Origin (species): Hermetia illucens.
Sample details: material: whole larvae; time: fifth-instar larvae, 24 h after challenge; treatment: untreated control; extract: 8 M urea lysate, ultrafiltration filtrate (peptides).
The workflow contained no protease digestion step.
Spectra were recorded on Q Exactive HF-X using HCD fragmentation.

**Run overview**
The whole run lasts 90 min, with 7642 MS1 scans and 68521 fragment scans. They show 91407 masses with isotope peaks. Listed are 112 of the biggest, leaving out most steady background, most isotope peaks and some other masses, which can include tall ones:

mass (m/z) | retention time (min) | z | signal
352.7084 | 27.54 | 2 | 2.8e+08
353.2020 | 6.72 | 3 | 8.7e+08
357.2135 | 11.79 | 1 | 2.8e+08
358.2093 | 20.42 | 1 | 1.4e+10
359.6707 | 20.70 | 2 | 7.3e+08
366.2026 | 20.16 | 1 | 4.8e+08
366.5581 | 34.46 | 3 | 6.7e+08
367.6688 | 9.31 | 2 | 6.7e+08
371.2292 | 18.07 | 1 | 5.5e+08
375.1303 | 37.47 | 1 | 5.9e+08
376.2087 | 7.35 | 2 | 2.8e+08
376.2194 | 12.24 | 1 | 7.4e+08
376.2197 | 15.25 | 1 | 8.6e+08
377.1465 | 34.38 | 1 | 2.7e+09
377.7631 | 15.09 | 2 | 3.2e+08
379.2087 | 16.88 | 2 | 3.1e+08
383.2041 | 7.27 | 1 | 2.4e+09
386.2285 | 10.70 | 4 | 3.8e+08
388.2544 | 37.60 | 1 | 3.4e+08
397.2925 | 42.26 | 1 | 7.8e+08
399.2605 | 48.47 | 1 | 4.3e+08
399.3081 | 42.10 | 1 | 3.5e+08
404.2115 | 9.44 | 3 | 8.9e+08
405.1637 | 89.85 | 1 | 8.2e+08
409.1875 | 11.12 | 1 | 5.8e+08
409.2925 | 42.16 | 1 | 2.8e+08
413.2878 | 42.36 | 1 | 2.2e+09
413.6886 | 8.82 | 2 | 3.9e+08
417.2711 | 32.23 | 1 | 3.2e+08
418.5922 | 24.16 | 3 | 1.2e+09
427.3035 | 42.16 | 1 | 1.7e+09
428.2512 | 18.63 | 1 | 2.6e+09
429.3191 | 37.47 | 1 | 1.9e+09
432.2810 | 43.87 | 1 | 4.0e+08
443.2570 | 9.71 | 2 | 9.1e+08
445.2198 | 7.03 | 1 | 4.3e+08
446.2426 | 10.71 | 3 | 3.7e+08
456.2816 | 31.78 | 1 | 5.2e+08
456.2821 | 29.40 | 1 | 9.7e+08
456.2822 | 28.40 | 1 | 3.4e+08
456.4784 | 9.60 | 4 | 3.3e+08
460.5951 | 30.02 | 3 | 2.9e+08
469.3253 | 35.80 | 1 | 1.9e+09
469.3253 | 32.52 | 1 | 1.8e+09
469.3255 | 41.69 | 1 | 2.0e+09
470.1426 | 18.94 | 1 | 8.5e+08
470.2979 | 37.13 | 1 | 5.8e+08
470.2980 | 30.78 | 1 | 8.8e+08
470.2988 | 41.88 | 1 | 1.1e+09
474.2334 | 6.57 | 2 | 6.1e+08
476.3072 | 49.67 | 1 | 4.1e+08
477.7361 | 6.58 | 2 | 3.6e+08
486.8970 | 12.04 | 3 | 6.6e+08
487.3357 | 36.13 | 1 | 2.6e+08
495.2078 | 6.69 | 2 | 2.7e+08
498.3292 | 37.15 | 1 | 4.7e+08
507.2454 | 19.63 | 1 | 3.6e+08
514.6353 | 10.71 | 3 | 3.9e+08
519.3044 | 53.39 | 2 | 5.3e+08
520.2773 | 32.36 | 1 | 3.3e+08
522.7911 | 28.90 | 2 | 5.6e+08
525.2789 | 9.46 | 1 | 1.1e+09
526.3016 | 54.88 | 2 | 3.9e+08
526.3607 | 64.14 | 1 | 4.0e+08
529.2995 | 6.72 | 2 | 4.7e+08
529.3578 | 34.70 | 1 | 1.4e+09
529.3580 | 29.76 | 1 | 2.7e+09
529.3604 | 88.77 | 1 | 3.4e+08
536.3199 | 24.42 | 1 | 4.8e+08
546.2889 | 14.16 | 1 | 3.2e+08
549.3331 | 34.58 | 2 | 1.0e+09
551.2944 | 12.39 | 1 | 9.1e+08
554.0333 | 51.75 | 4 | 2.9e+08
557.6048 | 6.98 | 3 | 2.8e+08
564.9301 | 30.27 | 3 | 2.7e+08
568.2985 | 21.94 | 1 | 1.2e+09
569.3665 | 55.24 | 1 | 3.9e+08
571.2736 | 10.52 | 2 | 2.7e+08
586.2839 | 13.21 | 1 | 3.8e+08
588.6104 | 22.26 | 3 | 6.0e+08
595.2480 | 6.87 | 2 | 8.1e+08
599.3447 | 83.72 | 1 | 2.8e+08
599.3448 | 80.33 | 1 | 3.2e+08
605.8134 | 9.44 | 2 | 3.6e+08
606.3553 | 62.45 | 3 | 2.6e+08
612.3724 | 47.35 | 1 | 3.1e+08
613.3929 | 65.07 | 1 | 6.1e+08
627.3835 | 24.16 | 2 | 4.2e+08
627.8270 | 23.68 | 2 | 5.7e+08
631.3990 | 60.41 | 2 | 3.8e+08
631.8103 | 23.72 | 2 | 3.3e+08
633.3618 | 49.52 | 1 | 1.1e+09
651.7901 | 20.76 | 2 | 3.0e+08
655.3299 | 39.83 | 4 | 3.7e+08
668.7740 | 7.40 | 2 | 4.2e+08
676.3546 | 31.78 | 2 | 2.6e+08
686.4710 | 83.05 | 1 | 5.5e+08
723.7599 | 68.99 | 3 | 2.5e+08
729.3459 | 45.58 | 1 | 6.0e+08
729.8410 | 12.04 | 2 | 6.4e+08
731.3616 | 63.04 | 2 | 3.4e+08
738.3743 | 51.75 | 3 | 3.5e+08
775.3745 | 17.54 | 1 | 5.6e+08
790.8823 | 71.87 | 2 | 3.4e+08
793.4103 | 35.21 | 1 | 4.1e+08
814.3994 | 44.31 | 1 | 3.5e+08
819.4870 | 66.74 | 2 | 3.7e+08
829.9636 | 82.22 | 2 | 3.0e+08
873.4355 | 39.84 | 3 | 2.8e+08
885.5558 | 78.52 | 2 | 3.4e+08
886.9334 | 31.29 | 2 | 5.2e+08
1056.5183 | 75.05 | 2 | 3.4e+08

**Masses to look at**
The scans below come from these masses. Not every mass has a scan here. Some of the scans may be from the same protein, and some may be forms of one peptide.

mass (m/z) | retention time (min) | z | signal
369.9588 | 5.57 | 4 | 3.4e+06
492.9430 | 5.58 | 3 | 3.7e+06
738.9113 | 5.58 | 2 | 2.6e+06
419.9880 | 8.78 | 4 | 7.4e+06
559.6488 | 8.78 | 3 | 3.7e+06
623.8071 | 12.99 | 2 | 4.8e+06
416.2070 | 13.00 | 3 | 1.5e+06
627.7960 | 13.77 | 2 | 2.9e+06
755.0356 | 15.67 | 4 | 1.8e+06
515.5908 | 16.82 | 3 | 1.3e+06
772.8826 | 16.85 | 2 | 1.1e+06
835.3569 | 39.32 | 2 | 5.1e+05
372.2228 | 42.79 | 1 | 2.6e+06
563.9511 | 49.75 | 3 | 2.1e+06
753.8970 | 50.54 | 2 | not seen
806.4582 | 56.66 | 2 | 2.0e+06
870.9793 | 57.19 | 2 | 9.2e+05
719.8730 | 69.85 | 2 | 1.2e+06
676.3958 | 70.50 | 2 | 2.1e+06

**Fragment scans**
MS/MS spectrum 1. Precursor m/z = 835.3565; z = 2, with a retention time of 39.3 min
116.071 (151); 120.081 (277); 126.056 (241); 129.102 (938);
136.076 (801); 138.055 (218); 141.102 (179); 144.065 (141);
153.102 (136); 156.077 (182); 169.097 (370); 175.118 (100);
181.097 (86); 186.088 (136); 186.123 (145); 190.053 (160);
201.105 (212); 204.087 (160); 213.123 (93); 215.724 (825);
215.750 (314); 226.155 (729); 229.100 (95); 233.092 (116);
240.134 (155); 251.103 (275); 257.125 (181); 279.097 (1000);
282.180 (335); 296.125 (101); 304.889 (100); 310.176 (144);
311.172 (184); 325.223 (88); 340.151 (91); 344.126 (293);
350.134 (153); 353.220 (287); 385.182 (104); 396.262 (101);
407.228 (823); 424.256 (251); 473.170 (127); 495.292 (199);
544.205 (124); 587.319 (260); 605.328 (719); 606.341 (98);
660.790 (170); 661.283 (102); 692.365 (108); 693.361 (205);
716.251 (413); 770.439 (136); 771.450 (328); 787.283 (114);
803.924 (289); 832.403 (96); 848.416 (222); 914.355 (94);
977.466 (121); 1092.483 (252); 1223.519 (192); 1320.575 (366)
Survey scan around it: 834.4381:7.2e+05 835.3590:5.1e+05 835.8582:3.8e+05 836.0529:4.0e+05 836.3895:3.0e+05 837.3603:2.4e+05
Suggested sequence: YDAPMDEAGDPTPKY [0.99]
What each peak is: 136.076: Imm-Y; 251.103: a2; 279.097: b2; 310.176: y2; 344.126: int. PMD; 350.134: b3; 407.228: y3; 424.256: int. PTPK; 473.170: int. PMDE; 544.205: int. PMDEA; 587.319: y5-H2O; 605.328: y5; 660.790: y12^2; 848.416: y8; 1092.483: y10; 1223.519: y11; 1320.575: y12

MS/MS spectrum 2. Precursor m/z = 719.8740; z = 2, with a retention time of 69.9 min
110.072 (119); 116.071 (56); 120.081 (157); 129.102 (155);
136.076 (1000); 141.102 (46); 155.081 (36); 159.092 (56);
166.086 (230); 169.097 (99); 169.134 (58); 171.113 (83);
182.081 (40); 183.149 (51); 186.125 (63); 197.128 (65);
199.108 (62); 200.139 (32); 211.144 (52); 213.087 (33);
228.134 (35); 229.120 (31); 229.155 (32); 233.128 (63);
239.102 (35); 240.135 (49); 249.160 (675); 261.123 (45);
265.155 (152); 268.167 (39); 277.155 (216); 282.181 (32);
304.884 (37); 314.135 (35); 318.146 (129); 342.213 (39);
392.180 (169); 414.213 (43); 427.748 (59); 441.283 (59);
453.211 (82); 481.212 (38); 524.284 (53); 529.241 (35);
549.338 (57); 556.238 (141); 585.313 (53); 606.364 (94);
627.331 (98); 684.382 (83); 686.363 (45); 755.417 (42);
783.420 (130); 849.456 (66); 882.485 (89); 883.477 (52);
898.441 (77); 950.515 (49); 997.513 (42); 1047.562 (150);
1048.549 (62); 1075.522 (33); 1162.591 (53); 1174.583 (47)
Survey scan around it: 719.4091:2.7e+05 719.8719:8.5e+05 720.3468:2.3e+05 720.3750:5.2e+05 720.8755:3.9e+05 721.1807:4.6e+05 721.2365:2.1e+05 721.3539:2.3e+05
Suggested sequence: YLDPTGWGKGVVF [0.99]
What each peak is: 120.081: Imm-F; 136.076: Imm-Y; 159.092: Imm-W; 166.086: y1; 171.113: int. PT-CO; 186.125: int. GK; 199.108: int. PT; 213.087: int. DP; 229.120: int. LD; 249.160: a2; 265.155: y2; 277.155: b2; 314.135: int. DPT; 342.213: int. GKGV; 392.180: b3; 524.284: y10^2; 549.338: y5; 606.364: y6; 849.456: y8; 950.515: y9; 1047.562: y10; 1075.522: b10; 1162.591: y11; 1174.583: b11

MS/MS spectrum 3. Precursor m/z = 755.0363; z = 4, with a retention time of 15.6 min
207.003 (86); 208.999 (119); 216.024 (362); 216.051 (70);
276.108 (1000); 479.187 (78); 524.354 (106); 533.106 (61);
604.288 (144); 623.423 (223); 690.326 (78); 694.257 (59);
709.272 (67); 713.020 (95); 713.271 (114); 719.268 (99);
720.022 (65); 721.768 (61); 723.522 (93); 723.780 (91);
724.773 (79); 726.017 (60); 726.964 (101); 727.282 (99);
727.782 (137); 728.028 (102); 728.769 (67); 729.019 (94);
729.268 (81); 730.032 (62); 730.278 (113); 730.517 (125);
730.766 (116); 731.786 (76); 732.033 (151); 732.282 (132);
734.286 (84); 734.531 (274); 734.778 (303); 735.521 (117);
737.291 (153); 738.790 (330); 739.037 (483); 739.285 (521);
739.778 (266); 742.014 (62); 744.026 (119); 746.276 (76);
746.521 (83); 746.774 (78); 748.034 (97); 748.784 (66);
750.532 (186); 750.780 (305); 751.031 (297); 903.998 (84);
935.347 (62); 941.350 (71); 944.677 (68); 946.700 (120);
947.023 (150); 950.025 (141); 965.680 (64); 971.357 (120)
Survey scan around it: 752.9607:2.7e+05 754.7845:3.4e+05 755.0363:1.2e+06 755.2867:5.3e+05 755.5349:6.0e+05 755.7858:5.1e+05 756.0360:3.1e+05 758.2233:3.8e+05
Suggested sequence: unidentified

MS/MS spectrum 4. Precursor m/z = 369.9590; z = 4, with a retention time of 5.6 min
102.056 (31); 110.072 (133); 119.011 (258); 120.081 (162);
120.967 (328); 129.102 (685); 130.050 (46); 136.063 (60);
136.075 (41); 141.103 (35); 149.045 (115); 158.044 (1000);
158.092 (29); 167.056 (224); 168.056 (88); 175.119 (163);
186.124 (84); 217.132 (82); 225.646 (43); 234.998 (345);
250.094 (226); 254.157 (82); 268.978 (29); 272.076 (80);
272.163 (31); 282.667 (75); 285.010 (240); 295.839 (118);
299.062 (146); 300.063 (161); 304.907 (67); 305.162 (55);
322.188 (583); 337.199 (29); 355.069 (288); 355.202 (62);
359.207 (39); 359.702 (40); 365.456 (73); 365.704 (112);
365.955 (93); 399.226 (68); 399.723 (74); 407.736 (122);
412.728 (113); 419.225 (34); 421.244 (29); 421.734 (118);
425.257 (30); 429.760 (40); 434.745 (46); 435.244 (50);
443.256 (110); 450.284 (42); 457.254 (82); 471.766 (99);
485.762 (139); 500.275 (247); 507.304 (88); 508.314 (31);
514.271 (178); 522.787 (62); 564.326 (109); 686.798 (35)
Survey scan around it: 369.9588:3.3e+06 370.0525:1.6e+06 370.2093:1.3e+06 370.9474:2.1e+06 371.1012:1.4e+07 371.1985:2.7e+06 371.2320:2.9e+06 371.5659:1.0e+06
Suggested sequence: (+42.01)-SKRGRGGTAGGKFR [0.99]
What each peak is: 102.056: a1; 120.081: Imm-F; 130.050: b1; 158.092: y1-NH3; 175.119: y1; 217.132: y3-NH3^2; 225.646: y3^2; 254.157: y4^2; 282.667: y5^2; 305.162: y2-NH3; 322.188: y2; 355.202: y11^3; 359.702: y7-H2O^2; 365.456: prec-H2O^4; 365.704: prec-NH3^4; 365.955: prec-NH3^4+i; 412.728: b8-H2O^2; 421.734: b8^2; 450.284: y3; 457.254: b9^2; 485.762: b10^2; 507.304: y4; 514.271: b11^2; 564.326: y5

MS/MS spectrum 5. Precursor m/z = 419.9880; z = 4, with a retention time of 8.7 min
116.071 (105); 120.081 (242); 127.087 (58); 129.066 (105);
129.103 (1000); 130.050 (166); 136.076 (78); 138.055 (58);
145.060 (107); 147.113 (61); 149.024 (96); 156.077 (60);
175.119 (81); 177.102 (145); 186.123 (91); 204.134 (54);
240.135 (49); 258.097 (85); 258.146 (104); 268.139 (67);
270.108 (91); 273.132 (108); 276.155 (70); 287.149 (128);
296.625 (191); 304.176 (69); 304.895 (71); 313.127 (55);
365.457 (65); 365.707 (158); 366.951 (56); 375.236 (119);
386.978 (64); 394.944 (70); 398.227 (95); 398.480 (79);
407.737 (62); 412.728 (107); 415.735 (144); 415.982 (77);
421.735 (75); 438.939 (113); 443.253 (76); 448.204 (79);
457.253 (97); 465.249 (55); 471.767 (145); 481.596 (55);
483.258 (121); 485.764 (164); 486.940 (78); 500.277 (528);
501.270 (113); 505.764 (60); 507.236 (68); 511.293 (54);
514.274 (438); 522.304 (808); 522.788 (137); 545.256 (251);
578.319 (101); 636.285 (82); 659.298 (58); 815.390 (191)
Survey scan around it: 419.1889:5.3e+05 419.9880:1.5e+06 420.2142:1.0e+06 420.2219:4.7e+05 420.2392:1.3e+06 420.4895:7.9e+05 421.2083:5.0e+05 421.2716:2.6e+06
Relative to scan 4, this peptide measures about 200.12 Da heavier. Shared peaks include that scan's b1, b8^2, b9^2, b10^2 and b11^2. Moved by the same mass: that scan's y1 to 375.236 (y3 here), y2 to 522.304 (y4 here).
Suggested sequence: (+42.01)-SKRGRGGTAGGKFRIS [0.99]
What each peak is: 120.081: Imm-F; 130.050: b1; 240.135: b2-H2O; 258.146: b2; 375.236: y3; 412.728: b8-H2O^2; 415.735: prec-NH3^4; 415.982: prec-NH3^4+i; 421.735: b8^2; 457.253: b9^2; 485.764: b10^2; 486.940: b14^3; 505.764: b11-NH3^2; 514.274: b11^2; 522.304: y4; 578.319: b12^2

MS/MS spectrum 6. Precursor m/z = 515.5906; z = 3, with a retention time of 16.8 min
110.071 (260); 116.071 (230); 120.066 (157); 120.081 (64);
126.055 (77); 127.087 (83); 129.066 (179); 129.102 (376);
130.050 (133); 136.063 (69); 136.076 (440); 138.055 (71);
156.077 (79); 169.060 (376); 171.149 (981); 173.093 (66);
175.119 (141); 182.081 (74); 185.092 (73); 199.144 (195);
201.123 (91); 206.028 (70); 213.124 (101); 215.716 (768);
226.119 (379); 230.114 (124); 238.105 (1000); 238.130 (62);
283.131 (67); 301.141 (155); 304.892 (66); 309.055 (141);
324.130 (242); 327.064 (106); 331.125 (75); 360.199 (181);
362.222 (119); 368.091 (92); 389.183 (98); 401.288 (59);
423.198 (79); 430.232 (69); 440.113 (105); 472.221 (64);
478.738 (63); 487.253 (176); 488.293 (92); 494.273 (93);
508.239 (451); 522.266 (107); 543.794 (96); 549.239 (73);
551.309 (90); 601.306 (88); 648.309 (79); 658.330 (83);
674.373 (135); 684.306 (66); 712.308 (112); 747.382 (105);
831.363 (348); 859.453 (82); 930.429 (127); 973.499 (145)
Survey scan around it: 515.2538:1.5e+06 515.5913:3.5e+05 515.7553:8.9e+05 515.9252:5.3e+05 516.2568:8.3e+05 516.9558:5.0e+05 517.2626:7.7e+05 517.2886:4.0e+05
Suggested sequence: GATNDINGQWKGQR [0.90]
What each peak is: 129.066: b2; 175.119: y1; 230.114: b3; 360.199: y3; 430.232: y7^2; 478.738: y8-NH3^2; 487.253: y8^2; 488.293: y4; 543.794: y9^2; 601.306: y10^2; 658.330: y11^2; 674.373: y5; 859.453: y7; 973.499: y8

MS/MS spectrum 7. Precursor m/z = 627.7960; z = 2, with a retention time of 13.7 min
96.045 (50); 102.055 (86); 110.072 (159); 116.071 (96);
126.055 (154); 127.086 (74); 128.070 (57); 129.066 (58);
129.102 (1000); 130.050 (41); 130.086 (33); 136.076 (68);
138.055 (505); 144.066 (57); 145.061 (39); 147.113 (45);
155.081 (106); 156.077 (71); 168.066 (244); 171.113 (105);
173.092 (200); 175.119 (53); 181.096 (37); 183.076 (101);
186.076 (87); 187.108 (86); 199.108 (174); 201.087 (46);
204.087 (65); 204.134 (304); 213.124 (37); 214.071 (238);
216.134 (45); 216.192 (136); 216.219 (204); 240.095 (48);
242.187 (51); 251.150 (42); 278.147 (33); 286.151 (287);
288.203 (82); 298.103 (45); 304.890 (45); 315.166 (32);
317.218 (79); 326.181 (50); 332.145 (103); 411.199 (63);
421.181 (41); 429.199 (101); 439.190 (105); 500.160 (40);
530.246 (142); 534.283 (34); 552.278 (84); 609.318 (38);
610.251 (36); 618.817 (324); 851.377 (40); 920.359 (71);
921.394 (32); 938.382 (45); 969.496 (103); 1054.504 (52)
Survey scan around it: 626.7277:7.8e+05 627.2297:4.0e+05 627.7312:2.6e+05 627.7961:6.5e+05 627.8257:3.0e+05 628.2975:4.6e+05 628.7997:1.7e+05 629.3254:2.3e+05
Suggested sequence: EADDSKYEIKG [0.80]; alternatively something unlisted [0.20]
What each peak is: 102.055: a1; 136.076: Imm-Y; 173.092: a2; 183.076: b2-H2O; 187.108: y2-NH3; 201.087: b2; 204.134: y2; 298.103: b3-H2O; 317.218: y3; 500.160: b5-H2O; 609.318: y5; 920.359: b8-H2O; 938.382: b8; 1054.504: y9

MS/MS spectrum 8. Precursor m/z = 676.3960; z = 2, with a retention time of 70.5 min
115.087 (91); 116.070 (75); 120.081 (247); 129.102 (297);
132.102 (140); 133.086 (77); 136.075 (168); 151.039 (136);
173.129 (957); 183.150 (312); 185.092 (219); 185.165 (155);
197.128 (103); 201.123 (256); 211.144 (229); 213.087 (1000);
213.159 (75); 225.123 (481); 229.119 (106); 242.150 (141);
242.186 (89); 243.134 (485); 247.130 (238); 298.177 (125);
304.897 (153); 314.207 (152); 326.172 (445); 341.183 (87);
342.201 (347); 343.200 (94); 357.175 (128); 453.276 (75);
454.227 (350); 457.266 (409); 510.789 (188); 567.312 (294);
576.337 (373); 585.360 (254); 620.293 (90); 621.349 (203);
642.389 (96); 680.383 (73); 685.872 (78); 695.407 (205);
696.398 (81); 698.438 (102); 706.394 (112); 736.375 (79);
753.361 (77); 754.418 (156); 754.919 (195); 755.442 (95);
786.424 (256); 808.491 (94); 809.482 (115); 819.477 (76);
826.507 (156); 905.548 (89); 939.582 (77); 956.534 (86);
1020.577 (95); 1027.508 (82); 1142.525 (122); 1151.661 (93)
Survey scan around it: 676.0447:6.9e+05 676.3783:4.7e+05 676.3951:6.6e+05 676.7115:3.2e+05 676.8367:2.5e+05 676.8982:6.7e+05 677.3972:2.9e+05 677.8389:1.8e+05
Suggested sequence: SLPDIQLKPIDL [0.99]
What each peak is: 132.102: y1; 173.129: a2; 201.123: b2; 229.119: y2-H2O; 247.130: y2; 298.177: b3; 326.172: int. LPD; 342.201: y3-H2O; 357.175: int. DIQ; 454.227: int. PDIQ; 457.266: y4; 567.312: int. PDIQL; 576.337: y10^2; 585.360: y5; 695.407: int. PDIQLK; 698.438: y6; 808.491: y7-H2O; 809.482: y7-NH3; 826.507: y7; 939.582: y8; 1151.661: y10

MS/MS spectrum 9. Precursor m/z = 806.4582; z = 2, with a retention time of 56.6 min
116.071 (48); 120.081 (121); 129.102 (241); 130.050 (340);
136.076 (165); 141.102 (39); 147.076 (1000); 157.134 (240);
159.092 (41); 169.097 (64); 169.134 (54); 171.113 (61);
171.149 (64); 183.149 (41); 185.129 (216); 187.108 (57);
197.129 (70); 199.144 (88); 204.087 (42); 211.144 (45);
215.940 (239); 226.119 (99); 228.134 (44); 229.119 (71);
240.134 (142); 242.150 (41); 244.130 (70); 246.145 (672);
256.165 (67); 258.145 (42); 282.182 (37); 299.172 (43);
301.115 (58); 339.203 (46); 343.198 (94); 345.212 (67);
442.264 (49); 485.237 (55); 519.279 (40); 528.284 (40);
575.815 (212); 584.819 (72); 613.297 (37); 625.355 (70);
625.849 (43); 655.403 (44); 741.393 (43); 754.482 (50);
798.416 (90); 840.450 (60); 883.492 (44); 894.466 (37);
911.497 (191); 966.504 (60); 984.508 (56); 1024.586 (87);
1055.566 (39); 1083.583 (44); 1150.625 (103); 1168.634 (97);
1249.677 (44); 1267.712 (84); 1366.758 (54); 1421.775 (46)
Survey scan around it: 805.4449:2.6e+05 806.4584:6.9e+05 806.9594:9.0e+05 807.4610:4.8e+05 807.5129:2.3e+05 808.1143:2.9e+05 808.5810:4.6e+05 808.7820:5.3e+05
Suggested sequence: AIANDQKGILGSVVVQ [0.99]
What each peak is: 130.050: y1-NH3; 147.076: y1; 157.134: a2; 169.097: int. SV-H2O; 171.113: int. GI; 171.149: int. VV-CO; 185.129: b2; 187.108: int. SV; 199.144: int. VV; 226.119: int. GSV-H2O; 228.134: y2-H2O; 229.119: y2-NH3; 240.134: int. LGS-H2O; 244.130: int. GSV; 246.145: y2; 256.165: b3; 258.145: int. LGS; 299.172: int. IAN; 301.115: int. AND; 343.198: int. GSVV; 345.212: y3; 485.237: b5; 575.815: b12-H2O^2; 584.819: b12^2; 613.297: b6; 625.355: b13-H2O^2; 625.849: b13-NH3^2; 741.393: b7; 798.416: b8; 894.466: b9-NH3; 911.497: b9; 1024.586: b10; 1150.625: b12-H2O; 1168.634: b12; 1249.677: b13-H2O; 1267.712: b13; 1366.758: b14

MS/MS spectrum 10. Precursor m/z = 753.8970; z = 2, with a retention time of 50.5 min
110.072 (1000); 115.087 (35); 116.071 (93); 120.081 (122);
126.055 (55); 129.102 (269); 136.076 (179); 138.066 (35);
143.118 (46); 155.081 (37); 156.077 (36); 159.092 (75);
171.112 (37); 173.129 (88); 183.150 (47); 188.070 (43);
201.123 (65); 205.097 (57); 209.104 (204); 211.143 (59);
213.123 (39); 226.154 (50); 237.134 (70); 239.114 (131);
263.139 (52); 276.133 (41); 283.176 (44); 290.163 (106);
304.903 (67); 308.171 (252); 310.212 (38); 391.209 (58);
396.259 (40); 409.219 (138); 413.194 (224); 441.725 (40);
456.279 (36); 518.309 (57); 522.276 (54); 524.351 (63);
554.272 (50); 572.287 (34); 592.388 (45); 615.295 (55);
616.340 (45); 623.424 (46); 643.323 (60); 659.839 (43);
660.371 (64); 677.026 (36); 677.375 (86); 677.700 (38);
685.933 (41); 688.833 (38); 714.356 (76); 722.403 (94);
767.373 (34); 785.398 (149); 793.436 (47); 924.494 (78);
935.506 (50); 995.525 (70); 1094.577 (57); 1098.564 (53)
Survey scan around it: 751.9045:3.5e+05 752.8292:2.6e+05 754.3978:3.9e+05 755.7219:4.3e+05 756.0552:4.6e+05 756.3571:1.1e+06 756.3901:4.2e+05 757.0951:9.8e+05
Suggested sequence: AVHTYAAAPLVHAW [0.99]
What each peak is: 110.072: Imm-H; 136.076: Imm-Y; 143.118: a2; 159.092: Imm-W; 171.112: b2; 183.150: int. PL-CO; 205.097: y1; 209.104: int. HA; 211.143: int. PL; 237.134: int. VH; 239.114: int. HT; 276.133: y2; 290.163: b3-H2O; 308.171: b3; 310.212: int. PLV; 391.209: b4-H2O; 409.219: b4; 413.194: y3; 441.725: b9^2; 518.309: int. PLVHA; 554.272: b5-H2O; 572.287: b5; 616.340: b12^2; 643.323: b6; 659.839: y12-H2O^2; 714.356: b7; 722.403: y6; 767.373: b8-H2O; 785.398: b8; 793.436: y7; 935.506: y9; 995.525: b10; 1098.564: y10

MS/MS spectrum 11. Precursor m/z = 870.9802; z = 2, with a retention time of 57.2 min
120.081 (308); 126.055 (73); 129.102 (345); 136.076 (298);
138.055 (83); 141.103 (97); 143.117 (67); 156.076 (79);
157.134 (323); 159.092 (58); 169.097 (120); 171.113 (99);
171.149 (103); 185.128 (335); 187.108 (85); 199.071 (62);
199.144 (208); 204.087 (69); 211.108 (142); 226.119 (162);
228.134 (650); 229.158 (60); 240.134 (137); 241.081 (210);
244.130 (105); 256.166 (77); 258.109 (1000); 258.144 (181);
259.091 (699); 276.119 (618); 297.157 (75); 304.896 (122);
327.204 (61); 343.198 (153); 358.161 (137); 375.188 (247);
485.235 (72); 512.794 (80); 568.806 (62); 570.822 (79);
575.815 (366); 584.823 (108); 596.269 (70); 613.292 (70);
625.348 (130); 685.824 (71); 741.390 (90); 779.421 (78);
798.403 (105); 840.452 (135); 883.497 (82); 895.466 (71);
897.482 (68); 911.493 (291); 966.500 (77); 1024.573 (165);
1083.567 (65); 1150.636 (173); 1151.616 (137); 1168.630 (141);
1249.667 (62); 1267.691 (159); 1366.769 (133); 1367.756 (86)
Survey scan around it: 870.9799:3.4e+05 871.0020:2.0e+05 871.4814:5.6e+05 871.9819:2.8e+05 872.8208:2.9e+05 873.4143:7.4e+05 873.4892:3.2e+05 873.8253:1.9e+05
Relative to scan 9, this peptide measures about 129.04 Da heavier. Recurring here: scan 9's b7, b8, b9, b10, b12, b12^2, b13 and b14. Moved by the same mass: scan 9's y1 to 276.119 (y2 here), y2 to 375.188 (y3 here).
Suggested sequence: AIANDQKGILGSVVVQE [0.99]
What each peak is: 143.117: int. GI-CO; 157.134: a2; 169.097: int. SV-H2O; 171.113: int. GI; 171.149: int. VV-CO; 185.128: b2; 187.108: int. SV; 199.144: int. VV; 226.119: int. GSV-H2O; 228.134: int. VQ; 240.134: int. LGS-H2O; 244.130: int. GSV; 256.166: b3; 258.109: y2-H2O; 258.144: int. LGS; 259.091: y2-NH3; 276.119: y2; 327.204: int. VVQ; 343.198: int. GSVV; 358.161: y3-NH3; 375.188: y3; 485.235: b5; 512.794: b10^2; 575.815: b12-H2O^2; 584.823: b12^2; 596.269: b6-NH3; 613.292: b6; 625.348: b13-H2O^2; 741.390: b7; 798.403: b8; 883.497: a9; 911.493: b9; 1024.573: b10; 1150.636: b12-H2O; 1151.616: b12-NH3; 1168.630: b12; 1267.691: b13; 1366.769: b14

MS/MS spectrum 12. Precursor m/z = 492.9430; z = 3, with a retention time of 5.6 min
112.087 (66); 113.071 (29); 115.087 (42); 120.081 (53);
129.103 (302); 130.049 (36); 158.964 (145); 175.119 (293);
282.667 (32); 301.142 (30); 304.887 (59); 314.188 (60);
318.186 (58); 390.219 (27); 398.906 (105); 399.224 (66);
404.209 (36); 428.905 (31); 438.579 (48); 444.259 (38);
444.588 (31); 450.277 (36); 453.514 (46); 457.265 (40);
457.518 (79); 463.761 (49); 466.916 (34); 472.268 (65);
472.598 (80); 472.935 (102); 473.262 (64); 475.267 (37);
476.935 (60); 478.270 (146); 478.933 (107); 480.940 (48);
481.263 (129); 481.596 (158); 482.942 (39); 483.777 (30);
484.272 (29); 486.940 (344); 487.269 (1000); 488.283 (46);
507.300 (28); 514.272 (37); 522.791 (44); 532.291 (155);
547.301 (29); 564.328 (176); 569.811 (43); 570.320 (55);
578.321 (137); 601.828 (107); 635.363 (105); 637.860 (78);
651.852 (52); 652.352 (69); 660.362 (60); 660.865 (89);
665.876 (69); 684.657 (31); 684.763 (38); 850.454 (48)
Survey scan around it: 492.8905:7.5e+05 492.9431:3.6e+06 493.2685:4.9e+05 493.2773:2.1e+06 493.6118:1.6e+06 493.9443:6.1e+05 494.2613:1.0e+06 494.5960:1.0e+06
Same neutral mass as scan 4, at another charge and at about the same time. Recurring here: scan 4's b1, b11^2, y1, y3, y4, y5 and y5^2.
Suggested sequence: (+42.01)-SKRGRGGTAGGKFR [0.99]
What each peak is: 112.087: Imm-R-NH3; 120.081: Imm-F; 130.049: b1; 175.119: y1; 282.667: y5^2; 314.188: b5^2; 318.186: y6^2; 450.277: y3; 486.940: prec-H2O^3; 487.269: prec-NH3^3; 507.300: y4; 514.272: b11^2; 532.291: y11^2; 547.301: y5-NH3; 564.328: y5; 569.811: b12-NH3^2; 578.321: b12^2; 601.828: y12-NH3^2; 635.363: y6; 651.852: b13^2; 652.352: b13^2+i; 665.876: y13-NH3^2; 850.454: y9

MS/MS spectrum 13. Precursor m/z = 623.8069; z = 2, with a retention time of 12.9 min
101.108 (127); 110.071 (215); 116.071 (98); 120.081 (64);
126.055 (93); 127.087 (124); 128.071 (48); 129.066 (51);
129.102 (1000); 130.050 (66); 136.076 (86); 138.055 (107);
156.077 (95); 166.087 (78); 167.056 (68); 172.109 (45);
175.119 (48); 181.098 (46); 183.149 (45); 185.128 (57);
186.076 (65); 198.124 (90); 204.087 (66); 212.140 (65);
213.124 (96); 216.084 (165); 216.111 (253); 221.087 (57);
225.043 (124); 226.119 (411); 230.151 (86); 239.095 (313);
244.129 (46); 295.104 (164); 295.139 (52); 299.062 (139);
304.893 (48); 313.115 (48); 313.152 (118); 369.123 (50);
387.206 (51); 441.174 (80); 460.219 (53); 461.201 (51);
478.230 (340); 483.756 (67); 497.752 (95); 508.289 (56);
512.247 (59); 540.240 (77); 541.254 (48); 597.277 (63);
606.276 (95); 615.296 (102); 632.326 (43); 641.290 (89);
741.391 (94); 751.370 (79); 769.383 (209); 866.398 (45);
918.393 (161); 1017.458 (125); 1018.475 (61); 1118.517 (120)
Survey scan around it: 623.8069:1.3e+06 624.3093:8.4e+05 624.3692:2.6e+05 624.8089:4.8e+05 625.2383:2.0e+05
Suggested sequence: KTVTSDHPQSF [0.99]
What each peak is: 101.108: a1; 110.071: Imm-H; 120.081: Imm-F; 166.087: y1; 212.140: b2-H2O; 213.124: b2-NH3; 230.151: b2; 295.139: int. PQS-H2O; 313.152: int. PQS; 441.174: int. TSDH; 460.219: y4-H2O; 461.201: y4-NH3; 478.230: y4; 497.752: b9^2; 597.277: y5-H2O; 615.296: y5; 632.326: b6; 741.391: a7; 751.370: b7-H2O; 769.383: b7; 918.393: y8; 1017.458: y9; 1118.517: y10

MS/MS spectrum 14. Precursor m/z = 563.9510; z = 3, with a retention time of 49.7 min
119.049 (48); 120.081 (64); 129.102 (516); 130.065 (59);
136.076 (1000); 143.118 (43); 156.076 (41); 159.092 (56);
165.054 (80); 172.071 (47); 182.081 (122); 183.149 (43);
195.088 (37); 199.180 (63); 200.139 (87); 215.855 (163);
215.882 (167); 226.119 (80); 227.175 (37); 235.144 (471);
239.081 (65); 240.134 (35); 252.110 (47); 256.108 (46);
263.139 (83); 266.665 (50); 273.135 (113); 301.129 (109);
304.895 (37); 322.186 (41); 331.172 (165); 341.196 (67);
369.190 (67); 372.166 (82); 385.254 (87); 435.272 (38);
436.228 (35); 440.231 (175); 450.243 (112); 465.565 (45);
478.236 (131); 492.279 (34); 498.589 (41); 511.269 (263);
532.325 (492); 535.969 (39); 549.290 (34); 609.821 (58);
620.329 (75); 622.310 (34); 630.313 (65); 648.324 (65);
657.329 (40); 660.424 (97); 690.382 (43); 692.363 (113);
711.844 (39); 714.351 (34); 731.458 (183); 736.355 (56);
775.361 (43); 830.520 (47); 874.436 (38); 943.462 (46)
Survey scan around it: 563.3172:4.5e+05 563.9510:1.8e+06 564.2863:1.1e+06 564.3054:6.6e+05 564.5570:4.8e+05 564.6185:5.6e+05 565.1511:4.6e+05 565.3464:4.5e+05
Suggested sequence: YVNWALHNPKDGIY [0.90]
What each peak is: 136.076: Imm-Y; 159.092: Imm-W; 182.081: y1; 235.144: a2; 263.139: b2; 322.186: int. ALH; 372.166: int. NWA; 436.228: int. ALHN; 648.324: y11-H2O^2; 657.329: y11^2; 692.363: y6; 714.351: y12^2; 943.462: y8

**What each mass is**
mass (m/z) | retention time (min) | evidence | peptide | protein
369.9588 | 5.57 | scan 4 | (+42.01)-SKRGRGGTAGGKFR | Large ribosomal subunit protein uL14 (A0A7R8UBA6)
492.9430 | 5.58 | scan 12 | (+42.01)-SKRGRGGTAGGKFR | Large ribosomal subunit protein uL14 (A0A7R8UBA6)
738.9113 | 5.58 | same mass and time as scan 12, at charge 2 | (+42.01)-SKRGRGGTAGGKFR | Large ribosomal subunit protein uL14 (A0A7R8UBA6)
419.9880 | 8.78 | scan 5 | (+42.01)-SKRGRGGTAGGKFRIS | Large ribosomal subunit protein uL14 (A0A7R8UBA6)
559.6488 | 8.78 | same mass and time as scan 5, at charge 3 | (+42.01)-SKRGRGGTAGGKFRIS | Large ribosomal subunit protein uL14 (A0A7R8UBA6)
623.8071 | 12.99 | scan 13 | KTVTSDHPQSF | Beta-galactosidase (A0A7R8YTT7)
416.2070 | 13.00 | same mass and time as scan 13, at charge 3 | KTVTSDHPQSF | Beta-galactosidase (A0A7R8YTT7)
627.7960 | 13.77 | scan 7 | EADDSKYEIKG (uncertain) | Beta-galactosidase (A0A7R8YTT7), if the peptide is right
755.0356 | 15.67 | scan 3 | not assigned | -
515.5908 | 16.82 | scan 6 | GATNDINGQWKGQR | Beta-galactosidase (A0A7R8YTT7)
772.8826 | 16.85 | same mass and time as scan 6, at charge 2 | GATNDINGQWKGQR | Beta-galactosidase (A0A7R8YTT7)
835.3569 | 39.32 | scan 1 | YDAPMDEAGDPTPKY | Beta-galactosidase (A0A7R8YTT7)
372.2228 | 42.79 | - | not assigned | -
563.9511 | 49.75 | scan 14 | YVNWALHNPKDGIY | Beta-galactosidase (A0A7R8YTT7)
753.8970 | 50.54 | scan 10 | AVHTYAAAPLVHAW | Uncharacterized protein (A0A7R8UKS9)
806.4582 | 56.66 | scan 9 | AIANDQKGILGSVVVQ | Beta-galactosidase (A0A7R8YTT7)
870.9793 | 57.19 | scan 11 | AIANDQKGILGSVVVQE | Beta-galactosidase (A0A7R8YTT7)
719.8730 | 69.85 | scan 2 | YLDPTGWGKGVVF | Beta-galactosidase (A0A7R8YTT7)
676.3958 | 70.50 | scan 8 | SLPDIQLKPIDL | Beta-galactosidase (A0A7R8YTT7)

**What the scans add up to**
- Scans 1, 2, 6, 8, 9, 11, 13 and 14: 8 peptides of Beta-galactosidase (HERILL_LOCUS6906, A0A7R8YTT7). These scans cover residues 86-99, 246-259, 340-354, 380-391, 404-414, 493-509 and 575-587 of its 652 residues. Scan 7 may belong here too.
- Scans 4, 5 and 12: 2 peptides of Large ribosomal subunit protein uL14 (HERILL_LOCUS950, A0A7R8UBA6). These scans cover residues 2-17 of its 140 residues.